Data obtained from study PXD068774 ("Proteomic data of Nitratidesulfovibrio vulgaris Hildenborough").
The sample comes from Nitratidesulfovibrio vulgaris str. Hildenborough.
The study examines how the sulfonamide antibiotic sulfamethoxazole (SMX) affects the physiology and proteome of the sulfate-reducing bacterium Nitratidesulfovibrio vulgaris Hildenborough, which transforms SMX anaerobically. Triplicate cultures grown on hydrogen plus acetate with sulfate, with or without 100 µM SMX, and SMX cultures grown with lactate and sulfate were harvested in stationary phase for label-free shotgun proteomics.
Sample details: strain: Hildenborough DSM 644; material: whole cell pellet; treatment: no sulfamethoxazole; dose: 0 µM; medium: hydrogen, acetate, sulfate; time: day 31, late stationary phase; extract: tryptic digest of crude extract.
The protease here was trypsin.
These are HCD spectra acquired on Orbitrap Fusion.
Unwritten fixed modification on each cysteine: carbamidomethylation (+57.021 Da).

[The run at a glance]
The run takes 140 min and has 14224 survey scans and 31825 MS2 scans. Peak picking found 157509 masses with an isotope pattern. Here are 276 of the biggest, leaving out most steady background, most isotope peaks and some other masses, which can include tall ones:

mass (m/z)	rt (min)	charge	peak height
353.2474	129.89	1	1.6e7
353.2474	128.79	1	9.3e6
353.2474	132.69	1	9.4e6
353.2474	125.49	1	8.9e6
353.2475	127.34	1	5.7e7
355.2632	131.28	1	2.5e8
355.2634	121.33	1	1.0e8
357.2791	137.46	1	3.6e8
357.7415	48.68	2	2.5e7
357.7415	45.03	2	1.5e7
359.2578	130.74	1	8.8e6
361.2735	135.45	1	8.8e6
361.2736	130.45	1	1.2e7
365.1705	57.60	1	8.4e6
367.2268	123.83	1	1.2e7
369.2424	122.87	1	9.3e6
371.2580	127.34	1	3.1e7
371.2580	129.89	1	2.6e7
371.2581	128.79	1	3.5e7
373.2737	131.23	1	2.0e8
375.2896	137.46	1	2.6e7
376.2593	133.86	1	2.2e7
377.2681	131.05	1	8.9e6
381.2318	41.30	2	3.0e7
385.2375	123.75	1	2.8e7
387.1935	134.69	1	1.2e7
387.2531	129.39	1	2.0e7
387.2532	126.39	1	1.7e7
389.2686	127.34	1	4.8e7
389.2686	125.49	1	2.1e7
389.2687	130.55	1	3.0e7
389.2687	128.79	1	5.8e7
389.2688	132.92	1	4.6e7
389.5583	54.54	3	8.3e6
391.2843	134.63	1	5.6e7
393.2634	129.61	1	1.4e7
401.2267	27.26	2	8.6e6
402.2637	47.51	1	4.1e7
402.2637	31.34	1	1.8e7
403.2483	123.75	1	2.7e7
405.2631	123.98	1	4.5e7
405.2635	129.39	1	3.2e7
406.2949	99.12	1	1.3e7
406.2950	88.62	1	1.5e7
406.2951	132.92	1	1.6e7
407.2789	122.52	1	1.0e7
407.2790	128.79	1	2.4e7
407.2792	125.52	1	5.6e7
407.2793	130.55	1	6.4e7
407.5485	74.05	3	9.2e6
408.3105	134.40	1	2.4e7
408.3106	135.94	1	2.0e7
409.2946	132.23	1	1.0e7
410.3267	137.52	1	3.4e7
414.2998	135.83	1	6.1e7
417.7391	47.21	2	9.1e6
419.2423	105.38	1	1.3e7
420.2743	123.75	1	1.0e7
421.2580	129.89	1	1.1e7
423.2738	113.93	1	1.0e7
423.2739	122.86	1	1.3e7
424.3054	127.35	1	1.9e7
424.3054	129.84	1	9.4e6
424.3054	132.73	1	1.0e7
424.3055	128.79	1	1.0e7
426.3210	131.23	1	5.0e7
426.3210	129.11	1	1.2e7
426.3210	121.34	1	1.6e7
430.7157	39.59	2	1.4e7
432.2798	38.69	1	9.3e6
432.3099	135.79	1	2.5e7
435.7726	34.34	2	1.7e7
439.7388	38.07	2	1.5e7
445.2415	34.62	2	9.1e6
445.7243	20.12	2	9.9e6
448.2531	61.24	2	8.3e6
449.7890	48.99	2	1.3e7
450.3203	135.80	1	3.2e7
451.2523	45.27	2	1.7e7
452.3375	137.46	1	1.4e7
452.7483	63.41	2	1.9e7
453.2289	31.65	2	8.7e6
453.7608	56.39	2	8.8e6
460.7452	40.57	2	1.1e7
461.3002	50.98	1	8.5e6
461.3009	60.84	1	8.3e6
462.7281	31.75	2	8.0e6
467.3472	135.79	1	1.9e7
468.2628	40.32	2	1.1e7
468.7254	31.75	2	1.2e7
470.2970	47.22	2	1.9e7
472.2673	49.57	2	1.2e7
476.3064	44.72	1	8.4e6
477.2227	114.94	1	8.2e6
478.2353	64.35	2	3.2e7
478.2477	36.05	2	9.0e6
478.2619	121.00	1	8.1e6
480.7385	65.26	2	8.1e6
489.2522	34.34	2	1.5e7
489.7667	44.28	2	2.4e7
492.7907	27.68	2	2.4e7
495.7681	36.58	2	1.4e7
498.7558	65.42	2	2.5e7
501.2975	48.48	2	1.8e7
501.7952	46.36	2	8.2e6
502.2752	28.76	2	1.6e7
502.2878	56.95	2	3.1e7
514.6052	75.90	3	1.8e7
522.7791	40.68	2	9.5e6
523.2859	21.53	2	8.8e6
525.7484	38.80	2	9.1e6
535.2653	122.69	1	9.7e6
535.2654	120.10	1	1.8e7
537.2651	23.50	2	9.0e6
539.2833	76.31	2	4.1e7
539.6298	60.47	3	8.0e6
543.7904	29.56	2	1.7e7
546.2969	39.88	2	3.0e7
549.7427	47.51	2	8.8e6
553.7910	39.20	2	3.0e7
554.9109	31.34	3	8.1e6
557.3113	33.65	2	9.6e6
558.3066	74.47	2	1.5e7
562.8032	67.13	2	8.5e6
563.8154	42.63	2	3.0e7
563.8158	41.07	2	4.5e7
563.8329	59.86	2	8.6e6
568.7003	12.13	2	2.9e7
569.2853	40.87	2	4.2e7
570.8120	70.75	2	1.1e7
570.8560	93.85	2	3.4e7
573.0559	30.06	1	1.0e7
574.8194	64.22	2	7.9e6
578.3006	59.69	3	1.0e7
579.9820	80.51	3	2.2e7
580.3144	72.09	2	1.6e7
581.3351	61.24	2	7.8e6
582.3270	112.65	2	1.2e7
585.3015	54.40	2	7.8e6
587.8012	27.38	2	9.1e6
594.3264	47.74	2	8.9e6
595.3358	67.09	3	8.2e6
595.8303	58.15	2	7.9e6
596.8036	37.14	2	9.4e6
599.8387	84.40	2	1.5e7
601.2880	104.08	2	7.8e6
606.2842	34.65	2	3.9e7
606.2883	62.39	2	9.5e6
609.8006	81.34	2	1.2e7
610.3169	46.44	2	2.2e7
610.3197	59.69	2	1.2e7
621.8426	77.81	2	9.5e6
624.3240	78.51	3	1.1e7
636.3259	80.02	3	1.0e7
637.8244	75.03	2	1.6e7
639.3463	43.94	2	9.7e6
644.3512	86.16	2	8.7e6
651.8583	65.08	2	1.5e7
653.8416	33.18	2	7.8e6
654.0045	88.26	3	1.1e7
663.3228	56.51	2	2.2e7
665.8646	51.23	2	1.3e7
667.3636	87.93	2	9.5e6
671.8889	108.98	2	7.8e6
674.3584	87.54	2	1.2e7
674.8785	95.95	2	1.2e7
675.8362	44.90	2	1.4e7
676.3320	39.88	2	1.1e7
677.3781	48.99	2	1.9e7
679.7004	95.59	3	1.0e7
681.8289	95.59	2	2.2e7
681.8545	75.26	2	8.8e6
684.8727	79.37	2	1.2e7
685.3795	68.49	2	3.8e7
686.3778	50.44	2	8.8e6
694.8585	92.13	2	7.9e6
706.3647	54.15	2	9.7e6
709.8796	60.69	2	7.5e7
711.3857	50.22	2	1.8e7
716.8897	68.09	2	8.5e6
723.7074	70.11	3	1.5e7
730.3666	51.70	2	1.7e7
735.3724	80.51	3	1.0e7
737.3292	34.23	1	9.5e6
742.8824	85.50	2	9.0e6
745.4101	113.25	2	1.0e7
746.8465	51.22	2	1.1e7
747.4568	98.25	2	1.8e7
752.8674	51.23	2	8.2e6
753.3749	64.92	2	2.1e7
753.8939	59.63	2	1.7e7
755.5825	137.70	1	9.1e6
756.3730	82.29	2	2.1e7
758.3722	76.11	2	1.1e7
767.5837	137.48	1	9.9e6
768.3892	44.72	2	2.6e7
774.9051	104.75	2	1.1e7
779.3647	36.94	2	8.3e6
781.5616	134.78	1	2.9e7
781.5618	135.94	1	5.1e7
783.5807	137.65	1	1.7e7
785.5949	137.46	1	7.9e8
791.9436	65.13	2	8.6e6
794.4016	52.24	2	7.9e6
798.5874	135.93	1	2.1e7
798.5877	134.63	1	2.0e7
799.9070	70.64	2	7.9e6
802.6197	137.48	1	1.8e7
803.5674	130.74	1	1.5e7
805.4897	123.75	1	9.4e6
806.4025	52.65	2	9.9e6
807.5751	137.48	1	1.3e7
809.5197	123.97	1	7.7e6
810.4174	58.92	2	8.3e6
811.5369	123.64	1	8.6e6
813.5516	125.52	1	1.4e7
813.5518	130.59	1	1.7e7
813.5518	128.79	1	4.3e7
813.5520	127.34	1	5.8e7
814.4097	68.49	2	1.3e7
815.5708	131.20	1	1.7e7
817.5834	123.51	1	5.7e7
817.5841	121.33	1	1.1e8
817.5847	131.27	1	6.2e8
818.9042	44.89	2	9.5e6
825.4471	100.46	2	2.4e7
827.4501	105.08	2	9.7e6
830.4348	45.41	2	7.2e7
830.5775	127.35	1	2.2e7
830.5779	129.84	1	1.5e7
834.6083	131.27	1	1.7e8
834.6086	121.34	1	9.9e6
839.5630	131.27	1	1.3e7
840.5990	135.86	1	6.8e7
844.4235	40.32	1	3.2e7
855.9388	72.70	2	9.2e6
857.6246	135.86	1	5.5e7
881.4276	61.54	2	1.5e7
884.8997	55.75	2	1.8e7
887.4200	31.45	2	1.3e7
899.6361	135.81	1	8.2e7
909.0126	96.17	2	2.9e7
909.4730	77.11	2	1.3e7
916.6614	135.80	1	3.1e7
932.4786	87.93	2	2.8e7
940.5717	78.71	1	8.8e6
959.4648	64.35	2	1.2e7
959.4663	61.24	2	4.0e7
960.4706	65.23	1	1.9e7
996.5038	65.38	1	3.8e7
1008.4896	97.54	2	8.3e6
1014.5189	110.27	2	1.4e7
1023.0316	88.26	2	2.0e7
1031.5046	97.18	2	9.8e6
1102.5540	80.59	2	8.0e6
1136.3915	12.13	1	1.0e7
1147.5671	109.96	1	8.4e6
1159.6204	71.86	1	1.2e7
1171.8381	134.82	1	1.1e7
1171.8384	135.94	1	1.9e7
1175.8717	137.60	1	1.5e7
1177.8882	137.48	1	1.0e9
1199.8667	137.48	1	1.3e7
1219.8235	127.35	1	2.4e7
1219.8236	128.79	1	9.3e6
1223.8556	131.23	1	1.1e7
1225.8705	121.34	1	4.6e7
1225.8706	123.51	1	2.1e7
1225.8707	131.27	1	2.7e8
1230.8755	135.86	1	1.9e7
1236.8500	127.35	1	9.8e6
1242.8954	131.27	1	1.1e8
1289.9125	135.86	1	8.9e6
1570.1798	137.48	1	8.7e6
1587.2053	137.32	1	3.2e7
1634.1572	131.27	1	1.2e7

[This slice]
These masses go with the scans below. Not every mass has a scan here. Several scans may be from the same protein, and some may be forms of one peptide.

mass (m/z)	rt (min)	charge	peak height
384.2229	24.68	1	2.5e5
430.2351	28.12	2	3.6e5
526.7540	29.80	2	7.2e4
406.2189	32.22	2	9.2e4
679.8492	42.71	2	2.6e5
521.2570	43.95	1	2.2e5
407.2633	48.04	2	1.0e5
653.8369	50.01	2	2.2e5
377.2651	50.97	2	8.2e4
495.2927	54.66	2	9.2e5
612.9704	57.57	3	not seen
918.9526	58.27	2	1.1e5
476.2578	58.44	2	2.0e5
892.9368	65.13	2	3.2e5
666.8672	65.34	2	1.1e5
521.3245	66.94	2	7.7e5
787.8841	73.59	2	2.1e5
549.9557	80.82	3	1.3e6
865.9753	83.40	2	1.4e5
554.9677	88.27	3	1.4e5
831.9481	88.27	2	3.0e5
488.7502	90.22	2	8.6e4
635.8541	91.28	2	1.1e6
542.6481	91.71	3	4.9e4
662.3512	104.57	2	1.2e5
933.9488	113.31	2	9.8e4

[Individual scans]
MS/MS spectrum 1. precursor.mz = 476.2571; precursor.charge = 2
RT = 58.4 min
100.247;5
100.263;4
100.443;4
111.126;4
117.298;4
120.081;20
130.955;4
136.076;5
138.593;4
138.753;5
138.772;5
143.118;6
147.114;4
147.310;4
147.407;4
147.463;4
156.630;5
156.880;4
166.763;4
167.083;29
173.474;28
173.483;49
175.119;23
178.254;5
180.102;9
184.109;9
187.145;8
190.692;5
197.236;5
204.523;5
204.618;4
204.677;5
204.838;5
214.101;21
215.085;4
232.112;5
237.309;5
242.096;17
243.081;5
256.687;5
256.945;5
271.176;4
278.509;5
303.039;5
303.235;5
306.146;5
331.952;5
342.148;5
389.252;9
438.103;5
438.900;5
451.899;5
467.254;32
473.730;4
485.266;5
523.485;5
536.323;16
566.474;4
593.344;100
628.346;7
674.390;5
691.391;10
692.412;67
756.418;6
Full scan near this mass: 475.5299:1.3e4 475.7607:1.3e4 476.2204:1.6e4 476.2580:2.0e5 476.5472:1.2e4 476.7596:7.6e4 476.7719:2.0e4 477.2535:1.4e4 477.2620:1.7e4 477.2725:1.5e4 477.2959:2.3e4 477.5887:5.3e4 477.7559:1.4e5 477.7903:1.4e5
Peaks accounted for:
mz,ion
120.081,immonium F
175.119,y1
232.112,a2
242.096,b2-H2O
243.081,b2-NH3
271.176,y2-NH3
306.146,GFT internal
342.148,b3-NH3
389.252,y3
467.254,p-H2O^2
536.323,y4
593.344,y5
692.412,y6
Possible identities: {"QMVGFTLR": 0.99}

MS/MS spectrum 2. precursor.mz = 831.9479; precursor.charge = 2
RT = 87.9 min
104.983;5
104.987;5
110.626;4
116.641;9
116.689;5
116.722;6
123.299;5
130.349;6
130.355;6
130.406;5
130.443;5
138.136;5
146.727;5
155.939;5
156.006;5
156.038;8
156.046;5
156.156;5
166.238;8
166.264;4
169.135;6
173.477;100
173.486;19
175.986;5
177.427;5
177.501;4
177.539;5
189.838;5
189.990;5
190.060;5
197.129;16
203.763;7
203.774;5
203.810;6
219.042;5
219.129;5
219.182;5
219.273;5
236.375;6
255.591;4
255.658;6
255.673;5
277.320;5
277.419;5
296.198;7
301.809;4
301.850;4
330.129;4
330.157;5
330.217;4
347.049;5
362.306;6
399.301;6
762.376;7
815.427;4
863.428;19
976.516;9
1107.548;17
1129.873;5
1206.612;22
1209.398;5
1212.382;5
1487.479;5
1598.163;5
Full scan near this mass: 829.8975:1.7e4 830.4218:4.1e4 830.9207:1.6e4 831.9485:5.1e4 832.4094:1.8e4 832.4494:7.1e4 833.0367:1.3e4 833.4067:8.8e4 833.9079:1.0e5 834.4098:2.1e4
Peaks accounted for:
mz,ion
330.217,a3
762.376,y7
863.428,y8
976.516,y9
1107.548,y10
1206.612,y11
Possible identities: {"FIPVVMLTTESQAAR": 0.90}

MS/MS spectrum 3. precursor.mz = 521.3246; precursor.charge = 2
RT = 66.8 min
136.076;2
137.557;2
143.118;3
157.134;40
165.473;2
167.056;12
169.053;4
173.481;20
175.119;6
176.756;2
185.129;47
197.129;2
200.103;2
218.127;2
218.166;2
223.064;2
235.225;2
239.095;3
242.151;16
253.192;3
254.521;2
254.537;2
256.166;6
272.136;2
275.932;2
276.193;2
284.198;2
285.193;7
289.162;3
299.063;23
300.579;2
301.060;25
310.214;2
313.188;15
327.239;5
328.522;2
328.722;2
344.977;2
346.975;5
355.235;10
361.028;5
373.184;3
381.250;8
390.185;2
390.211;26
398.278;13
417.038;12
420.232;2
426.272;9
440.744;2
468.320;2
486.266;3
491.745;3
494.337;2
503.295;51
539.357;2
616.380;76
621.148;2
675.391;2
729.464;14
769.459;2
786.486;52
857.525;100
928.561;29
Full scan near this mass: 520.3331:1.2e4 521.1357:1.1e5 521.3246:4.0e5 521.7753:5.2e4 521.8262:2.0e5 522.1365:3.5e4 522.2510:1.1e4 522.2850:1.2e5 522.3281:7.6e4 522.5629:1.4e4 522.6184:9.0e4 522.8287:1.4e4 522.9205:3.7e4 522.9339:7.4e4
Peaks accounted for:
mz,ion
157.134,a2
175.119,y1
185.129,b2
200.103,AAG internal
242.151,AGL internal
256.166,b3
272.136,y2-NH3
284.198,GLL internal
285.193,a4
289.162,y2
313.188,b4
355.235,AGLL internal
373.184,y3-NH3
390.211,y3
398.278,a5
426.272,b5
486.266,y4-NH3
503.295,y4
539.357,b6
616.380,y5
729.464,y6
769.459,y7-NH3
786.486,y7
857.525,y8
928.561,y9
Possible identities: {"LAAGLLLTNR": 0.99}

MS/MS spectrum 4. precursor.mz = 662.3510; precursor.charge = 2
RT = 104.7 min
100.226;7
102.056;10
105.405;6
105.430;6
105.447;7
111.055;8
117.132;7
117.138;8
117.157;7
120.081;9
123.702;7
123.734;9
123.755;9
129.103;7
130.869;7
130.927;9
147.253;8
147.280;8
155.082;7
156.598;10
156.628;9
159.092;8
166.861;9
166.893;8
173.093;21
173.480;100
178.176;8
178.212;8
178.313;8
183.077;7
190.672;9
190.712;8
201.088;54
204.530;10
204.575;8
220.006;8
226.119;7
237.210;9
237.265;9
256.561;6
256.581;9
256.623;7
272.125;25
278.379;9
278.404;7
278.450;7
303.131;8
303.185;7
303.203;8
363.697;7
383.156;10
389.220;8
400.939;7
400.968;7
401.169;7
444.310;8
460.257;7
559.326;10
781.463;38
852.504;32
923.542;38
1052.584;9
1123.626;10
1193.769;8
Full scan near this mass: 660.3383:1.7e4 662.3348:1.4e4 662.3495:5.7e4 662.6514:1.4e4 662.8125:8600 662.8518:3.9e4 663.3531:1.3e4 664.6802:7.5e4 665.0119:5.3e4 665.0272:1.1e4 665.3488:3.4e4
Peaks accounted for:
mz,ion
102.056,a1
120.081,immonium F
129.103,y1-H2O
173.093,a2
183.077,b2-H2O
201.088,b2
272.125,b3
383.156,b4-H2O
389.220,AGLF internal
401.169,b4
781.463,y7
852.504,y8
923.542,y9
1052.584,y10
1123.626,y11
Possible identities: {"EAAEAAGLFAVFK": 0.90}

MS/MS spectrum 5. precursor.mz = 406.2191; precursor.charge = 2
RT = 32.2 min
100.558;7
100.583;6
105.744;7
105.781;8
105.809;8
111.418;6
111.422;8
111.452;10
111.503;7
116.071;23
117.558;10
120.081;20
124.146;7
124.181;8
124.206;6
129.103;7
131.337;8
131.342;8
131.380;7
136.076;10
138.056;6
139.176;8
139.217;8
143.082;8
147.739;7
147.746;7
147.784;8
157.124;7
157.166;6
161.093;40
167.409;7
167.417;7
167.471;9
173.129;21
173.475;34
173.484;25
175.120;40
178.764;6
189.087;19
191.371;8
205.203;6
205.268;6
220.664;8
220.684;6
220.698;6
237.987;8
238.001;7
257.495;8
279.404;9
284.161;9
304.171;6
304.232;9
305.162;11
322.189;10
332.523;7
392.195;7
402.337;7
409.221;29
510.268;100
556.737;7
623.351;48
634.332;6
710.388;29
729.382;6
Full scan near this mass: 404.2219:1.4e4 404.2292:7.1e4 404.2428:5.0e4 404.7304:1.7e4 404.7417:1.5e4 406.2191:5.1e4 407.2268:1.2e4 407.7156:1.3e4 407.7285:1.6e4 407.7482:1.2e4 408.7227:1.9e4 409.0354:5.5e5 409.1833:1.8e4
Peaks accounted for:
mz,ion
120.081,immonium F
161.093,a2
175.120,y1
189.087,b2
284.161,b3-H2O
305.162,y2-NH3
322.189,y2
392.195,y3-NH3
409.221,y3
510.268,y4
623.351,y5
710.388,y6
Possible identities: {"TSITSFR": 0.99}

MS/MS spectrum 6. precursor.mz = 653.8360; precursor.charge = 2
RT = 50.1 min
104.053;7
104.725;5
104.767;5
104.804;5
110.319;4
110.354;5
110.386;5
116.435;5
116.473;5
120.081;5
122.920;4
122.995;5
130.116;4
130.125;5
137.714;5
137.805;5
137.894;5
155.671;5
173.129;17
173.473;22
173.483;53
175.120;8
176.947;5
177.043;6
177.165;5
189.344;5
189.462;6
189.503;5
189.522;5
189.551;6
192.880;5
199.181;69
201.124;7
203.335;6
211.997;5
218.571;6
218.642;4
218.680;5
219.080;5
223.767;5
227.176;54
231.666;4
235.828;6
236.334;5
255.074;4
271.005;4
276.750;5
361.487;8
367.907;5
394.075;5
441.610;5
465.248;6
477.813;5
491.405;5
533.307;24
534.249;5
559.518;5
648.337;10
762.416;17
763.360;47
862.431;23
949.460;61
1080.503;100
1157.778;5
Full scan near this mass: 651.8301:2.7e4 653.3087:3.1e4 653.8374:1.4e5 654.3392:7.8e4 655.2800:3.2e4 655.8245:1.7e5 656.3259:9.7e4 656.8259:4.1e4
Peaks accounted for:
mz,ion
104.053,immonium M
173.129,SI-CO internal
175.120,y1
199.181,a2
201.124,SI internal
219.080,MS internal
227.176,b2
533.307,y5
648.337,y6
763.360,y7
862.431,y8
949.460,y9
1080.503,y10
Possible identities: {"LIMSVDDSASIR": 0.99}

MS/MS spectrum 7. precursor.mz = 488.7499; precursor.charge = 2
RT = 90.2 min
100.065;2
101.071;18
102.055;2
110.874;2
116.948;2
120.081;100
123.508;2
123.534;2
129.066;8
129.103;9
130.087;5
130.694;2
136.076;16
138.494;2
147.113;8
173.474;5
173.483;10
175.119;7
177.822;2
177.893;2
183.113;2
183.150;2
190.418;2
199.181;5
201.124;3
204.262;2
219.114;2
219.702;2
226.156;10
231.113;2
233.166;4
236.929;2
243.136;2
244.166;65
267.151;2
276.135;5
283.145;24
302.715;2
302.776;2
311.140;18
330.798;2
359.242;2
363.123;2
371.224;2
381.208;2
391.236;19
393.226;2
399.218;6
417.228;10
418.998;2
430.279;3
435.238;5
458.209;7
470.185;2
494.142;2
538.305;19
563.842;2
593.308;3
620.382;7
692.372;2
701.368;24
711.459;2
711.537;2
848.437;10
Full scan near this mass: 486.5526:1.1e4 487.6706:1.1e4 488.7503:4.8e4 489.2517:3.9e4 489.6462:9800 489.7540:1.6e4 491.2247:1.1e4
Peaks accounted for:
mz,ion
101.071,a2
120.081,immonium F
129.066,b2
129.103,y1-H2O
130.087,y1-NH3
136.076,immonium Y
147.113,y1
219.114,AF internal
226.156,y2-H2O
244.166,y2
276.135,b3
283.145,FY-CO internal
311.140,FY internal
391.236,y3
458.209,FYF internal
538.305,y4
701.368,y5
848.437,y6
Possible identities: {"GAFYFFPK": 0.99}

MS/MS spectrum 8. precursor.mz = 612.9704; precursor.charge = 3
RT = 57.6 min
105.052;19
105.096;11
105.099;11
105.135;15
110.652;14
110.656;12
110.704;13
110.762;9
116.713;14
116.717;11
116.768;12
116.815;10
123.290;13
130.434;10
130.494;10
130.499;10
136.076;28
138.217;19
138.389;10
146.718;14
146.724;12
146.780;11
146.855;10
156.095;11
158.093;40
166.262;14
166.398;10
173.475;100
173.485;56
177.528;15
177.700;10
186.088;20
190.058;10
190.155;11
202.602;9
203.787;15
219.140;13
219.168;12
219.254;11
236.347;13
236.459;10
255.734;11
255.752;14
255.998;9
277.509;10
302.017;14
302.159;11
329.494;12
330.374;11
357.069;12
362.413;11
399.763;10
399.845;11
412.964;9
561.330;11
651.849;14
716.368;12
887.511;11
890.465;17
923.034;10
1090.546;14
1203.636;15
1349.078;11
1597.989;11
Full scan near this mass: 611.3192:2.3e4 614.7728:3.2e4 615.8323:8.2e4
Peaks accounted for:
mz,ion
136.076,immonium Y
158.093,a2
186.088,b2
651.849,y13^2
716.368,y14^2
890.465,y9
1090.546,y11
1203.636,y12
Possible identities: {"NAGYEVIEASDGKDALGK": 0.90}

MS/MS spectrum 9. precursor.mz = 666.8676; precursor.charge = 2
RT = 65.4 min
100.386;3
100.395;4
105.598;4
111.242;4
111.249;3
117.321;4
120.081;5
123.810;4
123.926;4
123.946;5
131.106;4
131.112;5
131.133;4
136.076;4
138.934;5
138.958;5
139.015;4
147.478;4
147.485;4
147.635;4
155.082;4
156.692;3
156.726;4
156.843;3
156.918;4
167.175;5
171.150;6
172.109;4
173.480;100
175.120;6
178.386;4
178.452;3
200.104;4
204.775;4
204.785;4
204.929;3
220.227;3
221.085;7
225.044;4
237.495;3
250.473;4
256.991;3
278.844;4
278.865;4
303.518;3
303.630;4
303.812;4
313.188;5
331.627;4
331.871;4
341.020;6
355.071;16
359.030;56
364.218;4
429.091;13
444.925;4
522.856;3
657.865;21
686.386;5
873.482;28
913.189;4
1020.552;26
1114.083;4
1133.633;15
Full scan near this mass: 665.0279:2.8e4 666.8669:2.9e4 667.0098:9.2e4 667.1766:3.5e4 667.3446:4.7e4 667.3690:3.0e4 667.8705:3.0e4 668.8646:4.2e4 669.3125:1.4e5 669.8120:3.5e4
Peaks accounted for:
mz,ion
120.081,immonium F
172.109,a2
175.120,y1
200.104,b2
313.188,b3
657.865,p-H2O^2
873.482,y7
1020.552,y8
1133.633,y9
Possible identities: {"QALFSEQQIIR": 0.90}

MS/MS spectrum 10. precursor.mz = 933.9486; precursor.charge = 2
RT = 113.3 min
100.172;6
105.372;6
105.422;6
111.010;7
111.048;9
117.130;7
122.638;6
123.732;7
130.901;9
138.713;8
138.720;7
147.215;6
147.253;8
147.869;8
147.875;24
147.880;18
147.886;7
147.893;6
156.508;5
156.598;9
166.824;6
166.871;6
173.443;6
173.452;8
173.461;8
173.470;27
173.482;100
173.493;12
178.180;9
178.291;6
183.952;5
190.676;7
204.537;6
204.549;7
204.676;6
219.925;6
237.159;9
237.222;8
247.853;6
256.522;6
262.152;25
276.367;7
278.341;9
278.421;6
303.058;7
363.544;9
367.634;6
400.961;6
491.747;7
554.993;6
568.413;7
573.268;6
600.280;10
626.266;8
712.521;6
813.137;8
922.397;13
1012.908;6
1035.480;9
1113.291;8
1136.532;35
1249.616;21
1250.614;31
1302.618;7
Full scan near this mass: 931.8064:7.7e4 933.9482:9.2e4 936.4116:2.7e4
Peaks accounted for:
mz,ion
262.152,y2
600.280,b6-H2O
922.397,y8
1035.480,y9
1136.532,y10
1249.616,y11
1250.614,y11 iso1
1302.618,b12-H2O
Possible identities: {"EAFGNVITLMEDGIDSR": 0.90}

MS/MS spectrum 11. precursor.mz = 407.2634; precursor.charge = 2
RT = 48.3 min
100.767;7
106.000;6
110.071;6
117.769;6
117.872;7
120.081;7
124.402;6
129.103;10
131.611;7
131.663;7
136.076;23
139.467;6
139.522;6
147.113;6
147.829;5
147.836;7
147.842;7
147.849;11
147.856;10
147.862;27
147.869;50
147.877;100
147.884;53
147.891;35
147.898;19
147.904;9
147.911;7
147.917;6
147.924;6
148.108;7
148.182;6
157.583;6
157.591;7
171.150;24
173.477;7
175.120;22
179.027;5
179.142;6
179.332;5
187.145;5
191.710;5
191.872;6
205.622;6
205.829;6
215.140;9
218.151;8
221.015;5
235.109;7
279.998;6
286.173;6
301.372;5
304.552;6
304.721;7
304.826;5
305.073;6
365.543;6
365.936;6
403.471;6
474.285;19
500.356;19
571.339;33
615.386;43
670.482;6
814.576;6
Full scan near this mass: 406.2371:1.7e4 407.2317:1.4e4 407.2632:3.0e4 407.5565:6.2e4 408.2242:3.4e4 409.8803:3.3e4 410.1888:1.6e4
Peaks accounted for:
mz,ion
171.150,a2
175.120,y1
286.173,a3
500.356,y4
615.386,y5
Possible identities: {"VVDVLLR": 0.85}

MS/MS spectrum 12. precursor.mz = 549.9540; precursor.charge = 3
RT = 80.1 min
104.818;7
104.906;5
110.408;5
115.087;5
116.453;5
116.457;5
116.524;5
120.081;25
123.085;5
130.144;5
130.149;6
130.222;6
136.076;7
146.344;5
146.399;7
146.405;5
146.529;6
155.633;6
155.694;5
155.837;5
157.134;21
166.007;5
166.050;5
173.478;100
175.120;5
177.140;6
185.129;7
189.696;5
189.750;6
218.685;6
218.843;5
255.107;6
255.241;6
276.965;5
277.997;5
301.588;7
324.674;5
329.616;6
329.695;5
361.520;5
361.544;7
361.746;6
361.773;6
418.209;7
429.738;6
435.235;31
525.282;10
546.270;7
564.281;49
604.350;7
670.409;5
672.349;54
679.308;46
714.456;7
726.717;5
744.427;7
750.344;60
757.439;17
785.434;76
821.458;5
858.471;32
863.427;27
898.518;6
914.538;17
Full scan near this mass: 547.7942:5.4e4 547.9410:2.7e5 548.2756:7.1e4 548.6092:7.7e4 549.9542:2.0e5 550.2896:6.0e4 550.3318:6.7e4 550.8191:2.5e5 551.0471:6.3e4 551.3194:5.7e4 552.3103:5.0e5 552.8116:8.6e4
Peaks accounted for:
mz,ion
120.081,immonium F
136.076,immonium Y
157.134,IA-CO internal
175.120,y1
185.129,IA internal
418.209,y3-NH3
435.235,y3
525.282,b5
546.270,y4-H2O
564.281,y4
672.349,b6
679.308,y5
750.344,y6
757.439,a7
785.434,b7
863.427,y7
898.518,b8
Possible identities: {"N[Deamidated]GRPVFLIADEPYR": 0.95}

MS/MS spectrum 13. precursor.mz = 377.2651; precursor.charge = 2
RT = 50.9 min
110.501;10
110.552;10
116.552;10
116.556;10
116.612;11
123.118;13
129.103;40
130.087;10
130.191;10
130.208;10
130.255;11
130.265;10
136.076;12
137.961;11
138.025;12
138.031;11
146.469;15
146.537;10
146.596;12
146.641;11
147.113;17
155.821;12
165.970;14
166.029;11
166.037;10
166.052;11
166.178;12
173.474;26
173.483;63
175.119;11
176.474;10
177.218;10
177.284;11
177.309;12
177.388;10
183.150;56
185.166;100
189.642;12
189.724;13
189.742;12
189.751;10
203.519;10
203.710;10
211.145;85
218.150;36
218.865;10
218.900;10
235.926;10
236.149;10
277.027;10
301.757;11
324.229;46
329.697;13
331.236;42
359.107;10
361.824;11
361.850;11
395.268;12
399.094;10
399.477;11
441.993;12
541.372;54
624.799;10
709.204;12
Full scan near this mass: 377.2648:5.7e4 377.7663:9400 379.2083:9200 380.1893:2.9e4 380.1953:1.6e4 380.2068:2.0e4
Peaks accounted for:
mz,ion
129.103,y1-H2O
130.087,y1-NH3
147.113,y1
185.166,a2
218.150,y2
324.229,PLL internal
331.236,y3
395.268,PLLA internal
541.372,y5
Possible identities: {"LVPLLAK": 0.65}

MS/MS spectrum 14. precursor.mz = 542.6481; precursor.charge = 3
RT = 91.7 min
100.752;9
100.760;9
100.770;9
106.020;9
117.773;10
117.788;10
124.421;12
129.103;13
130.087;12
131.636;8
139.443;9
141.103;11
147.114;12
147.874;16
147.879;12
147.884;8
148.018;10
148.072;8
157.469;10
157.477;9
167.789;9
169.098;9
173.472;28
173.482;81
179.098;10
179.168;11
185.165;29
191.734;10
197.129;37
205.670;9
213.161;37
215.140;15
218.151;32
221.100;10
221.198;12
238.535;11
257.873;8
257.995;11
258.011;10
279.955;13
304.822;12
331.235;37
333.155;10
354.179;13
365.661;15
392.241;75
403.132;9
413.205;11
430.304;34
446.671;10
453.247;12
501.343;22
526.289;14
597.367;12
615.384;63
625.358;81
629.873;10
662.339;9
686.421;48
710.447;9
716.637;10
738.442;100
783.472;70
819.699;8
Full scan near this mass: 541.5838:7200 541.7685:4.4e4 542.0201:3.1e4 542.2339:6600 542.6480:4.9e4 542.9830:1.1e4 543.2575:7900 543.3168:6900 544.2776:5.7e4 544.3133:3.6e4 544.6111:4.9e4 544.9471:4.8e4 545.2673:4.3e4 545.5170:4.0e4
Peaks accounted for: none
Possible identities: no reliable match

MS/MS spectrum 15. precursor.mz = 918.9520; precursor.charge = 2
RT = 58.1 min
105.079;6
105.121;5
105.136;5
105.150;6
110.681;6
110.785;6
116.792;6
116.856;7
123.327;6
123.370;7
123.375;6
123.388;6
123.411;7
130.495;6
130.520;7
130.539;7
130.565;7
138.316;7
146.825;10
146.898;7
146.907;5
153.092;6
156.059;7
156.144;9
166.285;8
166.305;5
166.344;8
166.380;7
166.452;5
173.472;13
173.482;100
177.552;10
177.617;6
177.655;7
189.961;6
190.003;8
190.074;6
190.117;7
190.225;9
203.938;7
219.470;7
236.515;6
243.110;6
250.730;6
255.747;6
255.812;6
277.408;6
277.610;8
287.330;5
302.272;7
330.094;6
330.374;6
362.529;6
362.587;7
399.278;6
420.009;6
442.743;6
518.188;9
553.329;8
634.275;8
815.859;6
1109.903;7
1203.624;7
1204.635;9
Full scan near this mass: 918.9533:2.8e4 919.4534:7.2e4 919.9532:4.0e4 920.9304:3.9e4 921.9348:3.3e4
Peaks accounted for:
mz,ion
243.110,b3
518.188,b5-NH3
634.275,b6
1203.624,y12
1204.635,y12 iso1
Possible identities: {"NAGYEVIEASDGKDALGK": 0.60}

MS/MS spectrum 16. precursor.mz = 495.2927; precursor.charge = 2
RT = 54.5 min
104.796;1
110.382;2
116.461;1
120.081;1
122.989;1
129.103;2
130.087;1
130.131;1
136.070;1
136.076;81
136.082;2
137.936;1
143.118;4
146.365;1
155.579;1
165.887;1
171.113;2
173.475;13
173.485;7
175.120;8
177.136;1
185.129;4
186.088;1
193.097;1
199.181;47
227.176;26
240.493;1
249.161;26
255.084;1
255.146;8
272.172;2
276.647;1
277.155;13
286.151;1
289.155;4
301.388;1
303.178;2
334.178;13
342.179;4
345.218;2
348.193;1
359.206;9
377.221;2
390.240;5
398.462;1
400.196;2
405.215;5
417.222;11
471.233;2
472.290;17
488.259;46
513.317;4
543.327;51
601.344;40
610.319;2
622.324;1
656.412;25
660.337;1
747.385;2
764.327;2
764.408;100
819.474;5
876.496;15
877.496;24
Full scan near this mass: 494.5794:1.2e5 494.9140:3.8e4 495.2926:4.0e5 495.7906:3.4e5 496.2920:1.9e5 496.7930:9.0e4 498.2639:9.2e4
Peaks accounted for:
mz,ion
136.076,immonium Y
143.118,a2
171.113,b2
175.120,y1
255.146,y2-NH3
272.172,y2
334.178,b3
342.179,y3-NH3
348.193,YIA internal
359.206,y3
405.215,GYIA internal
472.290,y4
543.327,y5
656.412,y6
819.474,y7
876.496,y8
Possible identities: {"LGYIALSPR": 0.99}
Looks chimeric with: LLYLANAGR/2 at m/z 495.79, with b2 227.176, y3 303.178, b3 390.240, y4 417.222, y5 488.259, y6 601.344, y7 764.408, y8 877.496

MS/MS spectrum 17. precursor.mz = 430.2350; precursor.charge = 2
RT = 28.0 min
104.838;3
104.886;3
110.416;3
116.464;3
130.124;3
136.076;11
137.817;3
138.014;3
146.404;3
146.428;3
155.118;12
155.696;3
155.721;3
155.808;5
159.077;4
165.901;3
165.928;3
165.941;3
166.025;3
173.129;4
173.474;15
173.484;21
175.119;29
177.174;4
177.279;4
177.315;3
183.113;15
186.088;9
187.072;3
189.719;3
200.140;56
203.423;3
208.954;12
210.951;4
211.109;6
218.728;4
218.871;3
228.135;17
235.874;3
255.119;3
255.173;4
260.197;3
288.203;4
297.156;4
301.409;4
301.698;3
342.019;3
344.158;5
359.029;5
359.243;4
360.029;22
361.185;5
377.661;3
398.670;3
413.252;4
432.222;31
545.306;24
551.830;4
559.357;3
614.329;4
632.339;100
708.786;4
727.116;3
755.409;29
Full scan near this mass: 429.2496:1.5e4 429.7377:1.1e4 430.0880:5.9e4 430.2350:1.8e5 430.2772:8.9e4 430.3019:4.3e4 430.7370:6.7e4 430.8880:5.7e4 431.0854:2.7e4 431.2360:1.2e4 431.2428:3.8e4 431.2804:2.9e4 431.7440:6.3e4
Peaks accounted for:
mz,ion
159.077,GE-CO internal
175.119,y1
187.072,GE internal
200.140,a2
211.109,b2-NH3
228.135,b2
297.156,b3-H2O
344.158,y3-NH3
361.185,y3
432.222,y4
545.306,y5
614.329,y6-H2O
632.339,y6
Possible identities: {"NLSLAGER": 0.99}

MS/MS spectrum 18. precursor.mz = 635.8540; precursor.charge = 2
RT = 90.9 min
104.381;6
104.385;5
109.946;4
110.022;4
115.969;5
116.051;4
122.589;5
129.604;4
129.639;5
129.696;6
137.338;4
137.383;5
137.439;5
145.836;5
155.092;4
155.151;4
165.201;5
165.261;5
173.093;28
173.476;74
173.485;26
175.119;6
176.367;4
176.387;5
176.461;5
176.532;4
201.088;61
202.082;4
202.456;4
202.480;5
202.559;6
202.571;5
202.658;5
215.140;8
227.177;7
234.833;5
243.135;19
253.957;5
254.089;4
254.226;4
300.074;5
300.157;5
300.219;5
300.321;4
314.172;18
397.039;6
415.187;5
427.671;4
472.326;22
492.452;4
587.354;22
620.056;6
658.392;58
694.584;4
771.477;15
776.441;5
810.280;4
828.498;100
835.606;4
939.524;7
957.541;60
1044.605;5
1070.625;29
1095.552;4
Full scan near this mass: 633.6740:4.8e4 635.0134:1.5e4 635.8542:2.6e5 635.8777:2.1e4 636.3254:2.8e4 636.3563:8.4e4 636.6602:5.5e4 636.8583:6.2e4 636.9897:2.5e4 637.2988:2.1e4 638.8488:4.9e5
Peaks accounted for:
mz,ion
173.093,a2
175.119,y1
201.088,b2
215.140,EL-CO internal
227.177,IL internal
243.135,EL internal
300.157,LEG internal
314.172,b3
472.326,y4
587.354,y5
658.392,y6
771.477,y7
828.498,y8
939.524,y9-H2O
957.541,y9
1070.625,y10
Possible identities: {"AELEGLADILAR": 0.99}

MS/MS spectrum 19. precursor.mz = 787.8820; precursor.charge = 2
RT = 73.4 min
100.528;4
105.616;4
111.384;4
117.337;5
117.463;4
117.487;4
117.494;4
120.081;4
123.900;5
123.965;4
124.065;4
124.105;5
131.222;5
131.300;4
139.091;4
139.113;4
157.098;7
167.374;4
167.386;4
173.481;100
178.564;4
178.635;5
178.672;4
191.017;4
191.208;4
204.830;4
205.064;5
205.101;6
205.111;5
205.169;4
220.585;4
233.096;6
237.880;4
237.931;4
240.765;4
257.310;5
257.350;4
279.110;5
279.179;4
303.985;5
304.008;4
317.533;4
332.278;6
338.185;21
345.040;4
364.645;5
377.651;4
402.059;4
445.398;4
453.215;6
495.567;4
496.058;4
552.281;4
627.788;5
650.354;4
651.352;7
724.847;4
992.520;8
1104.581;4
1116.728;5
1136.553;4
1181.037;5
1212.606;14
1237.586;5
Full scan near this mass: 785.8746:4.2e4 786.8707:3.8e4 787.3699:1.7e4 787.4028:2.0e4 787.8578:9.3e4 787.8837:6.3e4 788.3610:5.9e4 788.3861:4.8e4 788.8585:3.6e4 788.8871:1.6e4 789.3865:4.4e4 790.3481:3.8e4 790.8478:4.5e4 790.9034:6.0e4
Peaks accounted for:
mz,ion
120.081,immonium F
338.185,y2
453.215,y3
552.281,y4
651.352,y5
992.520,y8
1212.606,y10
1237.586,b12
Possible identities: {"GASFGYNNLVVDYR": 0.90}

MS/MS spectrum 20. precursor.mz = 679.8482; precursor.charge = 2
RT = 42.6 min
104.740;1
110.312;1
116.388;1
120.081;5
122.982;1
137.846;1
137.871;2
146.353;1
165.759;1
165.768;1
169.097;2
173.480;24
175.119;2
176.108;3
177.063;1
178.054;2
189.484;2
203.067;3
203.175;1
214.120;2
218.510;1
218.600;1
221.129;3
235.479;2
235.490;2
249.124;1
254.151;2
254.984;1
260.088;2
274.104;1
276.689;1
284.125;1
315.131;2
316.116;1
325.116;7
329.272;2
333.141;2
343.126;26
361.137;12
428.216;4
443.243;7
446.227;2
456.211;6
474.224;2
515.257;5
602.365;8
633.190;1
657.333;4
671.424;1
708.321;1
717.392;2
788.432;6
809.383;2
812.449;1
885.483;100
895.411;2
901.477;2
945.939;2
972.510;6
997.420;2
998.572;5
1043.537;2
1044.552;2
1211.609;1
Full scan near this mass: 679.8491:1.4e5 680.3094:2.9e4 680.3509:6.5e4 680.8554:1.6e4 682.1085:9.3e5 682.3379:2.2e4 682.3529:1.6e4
Peaks accounted for:
mz,ion
169.097,PA internal
175.119,y1
203.067,b2
260.088,b3
274.104,DGT internal
284.125,PAD internal
333.141,a4
343.126,b4-H2O
361.137,b4
443.243,y9^2
446.227,a5
456.211,b5-H2O
474.224,b5
602.365,y6
717.392,y7
788.432,y8
885.483,y9
998.572,y10
Possible identities: {"SDGTIPADALATAR": 0.99}

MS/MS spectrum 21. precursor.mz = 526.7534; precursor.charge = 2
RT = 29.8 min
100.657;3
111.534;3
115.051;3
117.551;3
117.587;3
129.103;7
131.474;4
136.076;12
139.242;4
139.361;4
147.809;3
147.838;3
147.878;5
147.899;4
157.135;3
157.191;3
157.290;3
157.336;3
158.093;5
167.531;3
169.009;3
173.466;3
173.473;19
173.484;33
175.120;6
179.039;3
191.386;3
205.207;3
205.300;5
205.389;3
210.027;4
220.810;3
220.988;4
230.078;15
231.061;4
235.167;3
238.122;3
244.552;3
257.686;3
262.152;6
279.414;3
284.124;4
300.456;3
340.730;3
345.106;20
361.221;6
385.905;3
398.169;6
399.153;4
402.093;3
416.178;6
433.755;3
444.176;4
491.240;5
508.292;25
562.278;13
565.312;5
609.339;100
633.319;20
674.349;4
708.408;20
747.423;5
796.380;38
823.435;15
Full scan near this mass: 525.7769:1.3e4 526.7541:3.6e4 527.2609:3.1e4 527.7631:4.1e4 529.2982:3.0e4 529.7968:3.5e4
Peaks accounted for:
mz,ion
115.051,b2
158.093,y1-NH3
175.120,y1
230.078,b3
231.061,DD internal
262.152,y2
345.106,b4
361.221,y3
416.178,a5
444.176,b5
508.292,y4
609.339,y5
708.408,y6
823.435,y7
Possible identities: {"GGDDVTFVSR": 0.99}

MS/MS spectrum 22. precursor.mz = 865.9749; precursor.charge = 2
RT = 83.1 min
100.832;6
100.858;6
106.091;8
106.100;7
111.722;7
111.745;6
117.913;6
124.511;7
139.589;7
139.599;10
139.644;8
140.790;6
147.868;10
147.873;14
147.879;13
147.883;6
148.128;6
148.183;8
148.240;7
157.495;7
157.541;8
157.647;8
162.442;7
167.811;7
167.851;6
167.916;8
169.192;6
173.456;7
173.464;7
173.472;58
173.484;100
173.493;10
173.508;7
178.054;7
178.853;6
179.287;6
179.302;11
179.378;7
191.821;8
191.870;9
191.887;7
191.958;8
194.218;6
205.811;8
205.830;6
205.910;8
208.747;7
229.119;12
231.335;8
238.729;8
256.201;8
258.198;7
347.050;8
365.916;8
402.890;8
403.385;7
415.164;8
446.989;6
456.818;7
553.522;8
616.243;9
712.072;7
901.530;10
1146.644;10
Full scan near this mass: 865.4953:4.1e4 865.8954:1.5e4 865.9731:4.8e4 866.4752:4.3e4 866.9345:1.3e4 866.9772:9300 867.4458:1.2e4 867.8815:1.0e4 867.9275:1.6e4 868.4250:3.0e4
Peaks accounted for:
mz,ion
229.119,b2
901.530,y8
1146.644,y11
Possible identities: {"VEVVSAASSPLGQAIFR": 0.45}

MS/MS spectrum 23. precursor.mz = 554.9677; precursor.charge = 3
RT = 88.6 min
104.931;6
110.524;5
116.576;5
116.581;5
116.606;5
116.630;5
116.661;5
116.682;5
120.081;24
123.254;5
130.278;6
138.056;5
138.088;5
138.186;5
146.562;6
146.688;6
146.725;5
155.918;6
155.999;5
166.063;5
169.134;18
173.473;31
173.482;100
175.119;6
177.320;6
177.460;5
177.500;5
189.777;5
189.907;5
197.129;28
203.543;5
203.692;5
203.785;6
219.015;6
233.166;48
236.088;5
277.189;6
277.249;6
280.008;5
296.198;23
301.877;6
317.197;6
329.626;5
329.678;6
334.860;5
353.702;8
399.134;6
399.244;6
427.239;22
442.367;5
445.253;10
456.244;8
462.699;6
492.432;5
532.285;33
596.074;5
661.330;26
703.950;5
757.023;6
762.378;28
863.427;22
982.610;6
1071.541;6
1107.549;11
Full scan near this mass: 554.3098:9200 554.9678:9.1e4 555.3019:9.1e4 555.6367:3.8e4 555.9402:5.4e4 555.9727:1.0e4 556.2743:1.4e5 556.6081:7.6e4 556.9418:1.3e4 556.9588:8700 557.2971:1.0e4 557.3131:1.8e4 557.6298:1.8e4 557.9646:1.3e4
The same neutral mass as scan 2, in a different charge state. Shared peaks include scan 2's y7, y8 and y10.
Peaks accounted for:
mz,ion
120.081,immonium F
175.119,y1
233.166,a2
296.198,PVV internal
317.197,y3
427.239,PVVM internal
445.253,y4
532.285,y5
661.330,y6
762.378,y7
863.427,y8
1107.549,y10
Possible identities: {"FIPVVMLTTESQAAR": 0.99}

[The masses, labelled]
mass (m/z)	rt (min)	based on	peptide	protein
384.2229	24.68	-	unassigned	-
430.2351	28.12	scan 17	NLSLAGER	Aminotransferase (Q72DT8)
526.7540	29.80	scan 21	GGDDVTFVSR	Aminotransferase (Q72DT8)
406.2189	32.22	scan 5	TSITSFR	kdsA
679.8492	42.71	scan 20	SDGTIPADALATAR	HAMP domain protein (Q72WJ0)
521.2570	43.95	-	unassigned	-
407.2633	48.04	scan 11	VVDVLLR	HAMP domain protein (Q72WJ0)
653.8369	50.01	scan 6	LIMSVDDSASIR	cheY-1
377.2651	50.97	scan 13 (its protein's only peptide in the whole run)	LVPLLAK (uncertain)	rnhA, if the peptide is right (rests on one peptide)
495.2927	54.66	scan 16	LGYIALSPR	Aminotransferase (Q72DT8)
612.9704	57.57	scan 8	NAGYEVIEASDGKDALGK	cheY-1
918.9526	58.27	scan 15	NAGYEVIEASDGKDALGK (uncertain)	cheY-1, if the peptide is right
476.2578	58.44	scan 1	QMVGFTLR	cheY-1
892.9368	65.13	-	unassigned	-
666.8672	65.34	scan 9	QALFSEQQIIR	HAMP domain protein (Q72WJ0)
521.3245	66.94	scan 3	LAAGLLLTNR	Aminotransferase (Q72DT8)
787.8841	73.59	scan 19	GASFGYNNLVVDYR	kdsA
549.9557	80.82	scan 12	N[Deamidated]GRPVFLIADEPYR	Aminotransferase (Q72DT8)
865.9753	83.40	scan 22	VEVVSAASSPLGQAIFR (only a guess)	HAMP domain protein (Q72WJ0), if the peptide is right
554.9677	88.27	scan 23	FIPVVMLTTESQAAR	cheY-1
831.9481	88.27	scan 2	FIPVVMLTTESQAAR	cheY-1
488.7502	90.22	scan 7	GAFYFFPK	Aminotransferase (Q72DT8)
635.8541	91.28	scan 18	AELEGLADILAR	Aminotransferase (Q72DT8)
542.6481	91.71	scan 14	unassigned	-
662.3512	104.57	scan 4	EAAEAAGLFAVFK	kdsA
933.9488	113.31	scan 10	EAFGNVITLMEDGIDSR	HAMP domain protein (Q72WJ0)

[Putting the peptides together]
- Scans 1, 2, 6, 8 and 23: 4 peptides of Chemotaxis protein CheY (cheY-1, Q72BP1). These scans cover residues 4-41 and 75-89 of its 120 residues. Scan 15 may belong here too.
- Scans 3, 7, 12, 16, 17, 18 and 21: 7 peptides of Aminotransferase (DVU_0841, Q72DT8). These scans cover residues 191-202, 207-220, 248-264, 271-280, 331-338 and 341-350 of its 393 residues.
- Scans 4, 5 and 19: 3 peptides of 2-dehydro-3-deoxyphosphooctonate aldolase (kdsA, P61654). These scans cover residues 41-53, 62-68 and 167-180 of its 273 residues.
- Scans 9, 10, 11 and 20: 4 peptides of HAMP domain protein (DVUA0099, Q72WJ0). These scans cover residues 45-61, 70-76, 276-286 and 323-336 of its 727 residues. Scan 22 may belong here too.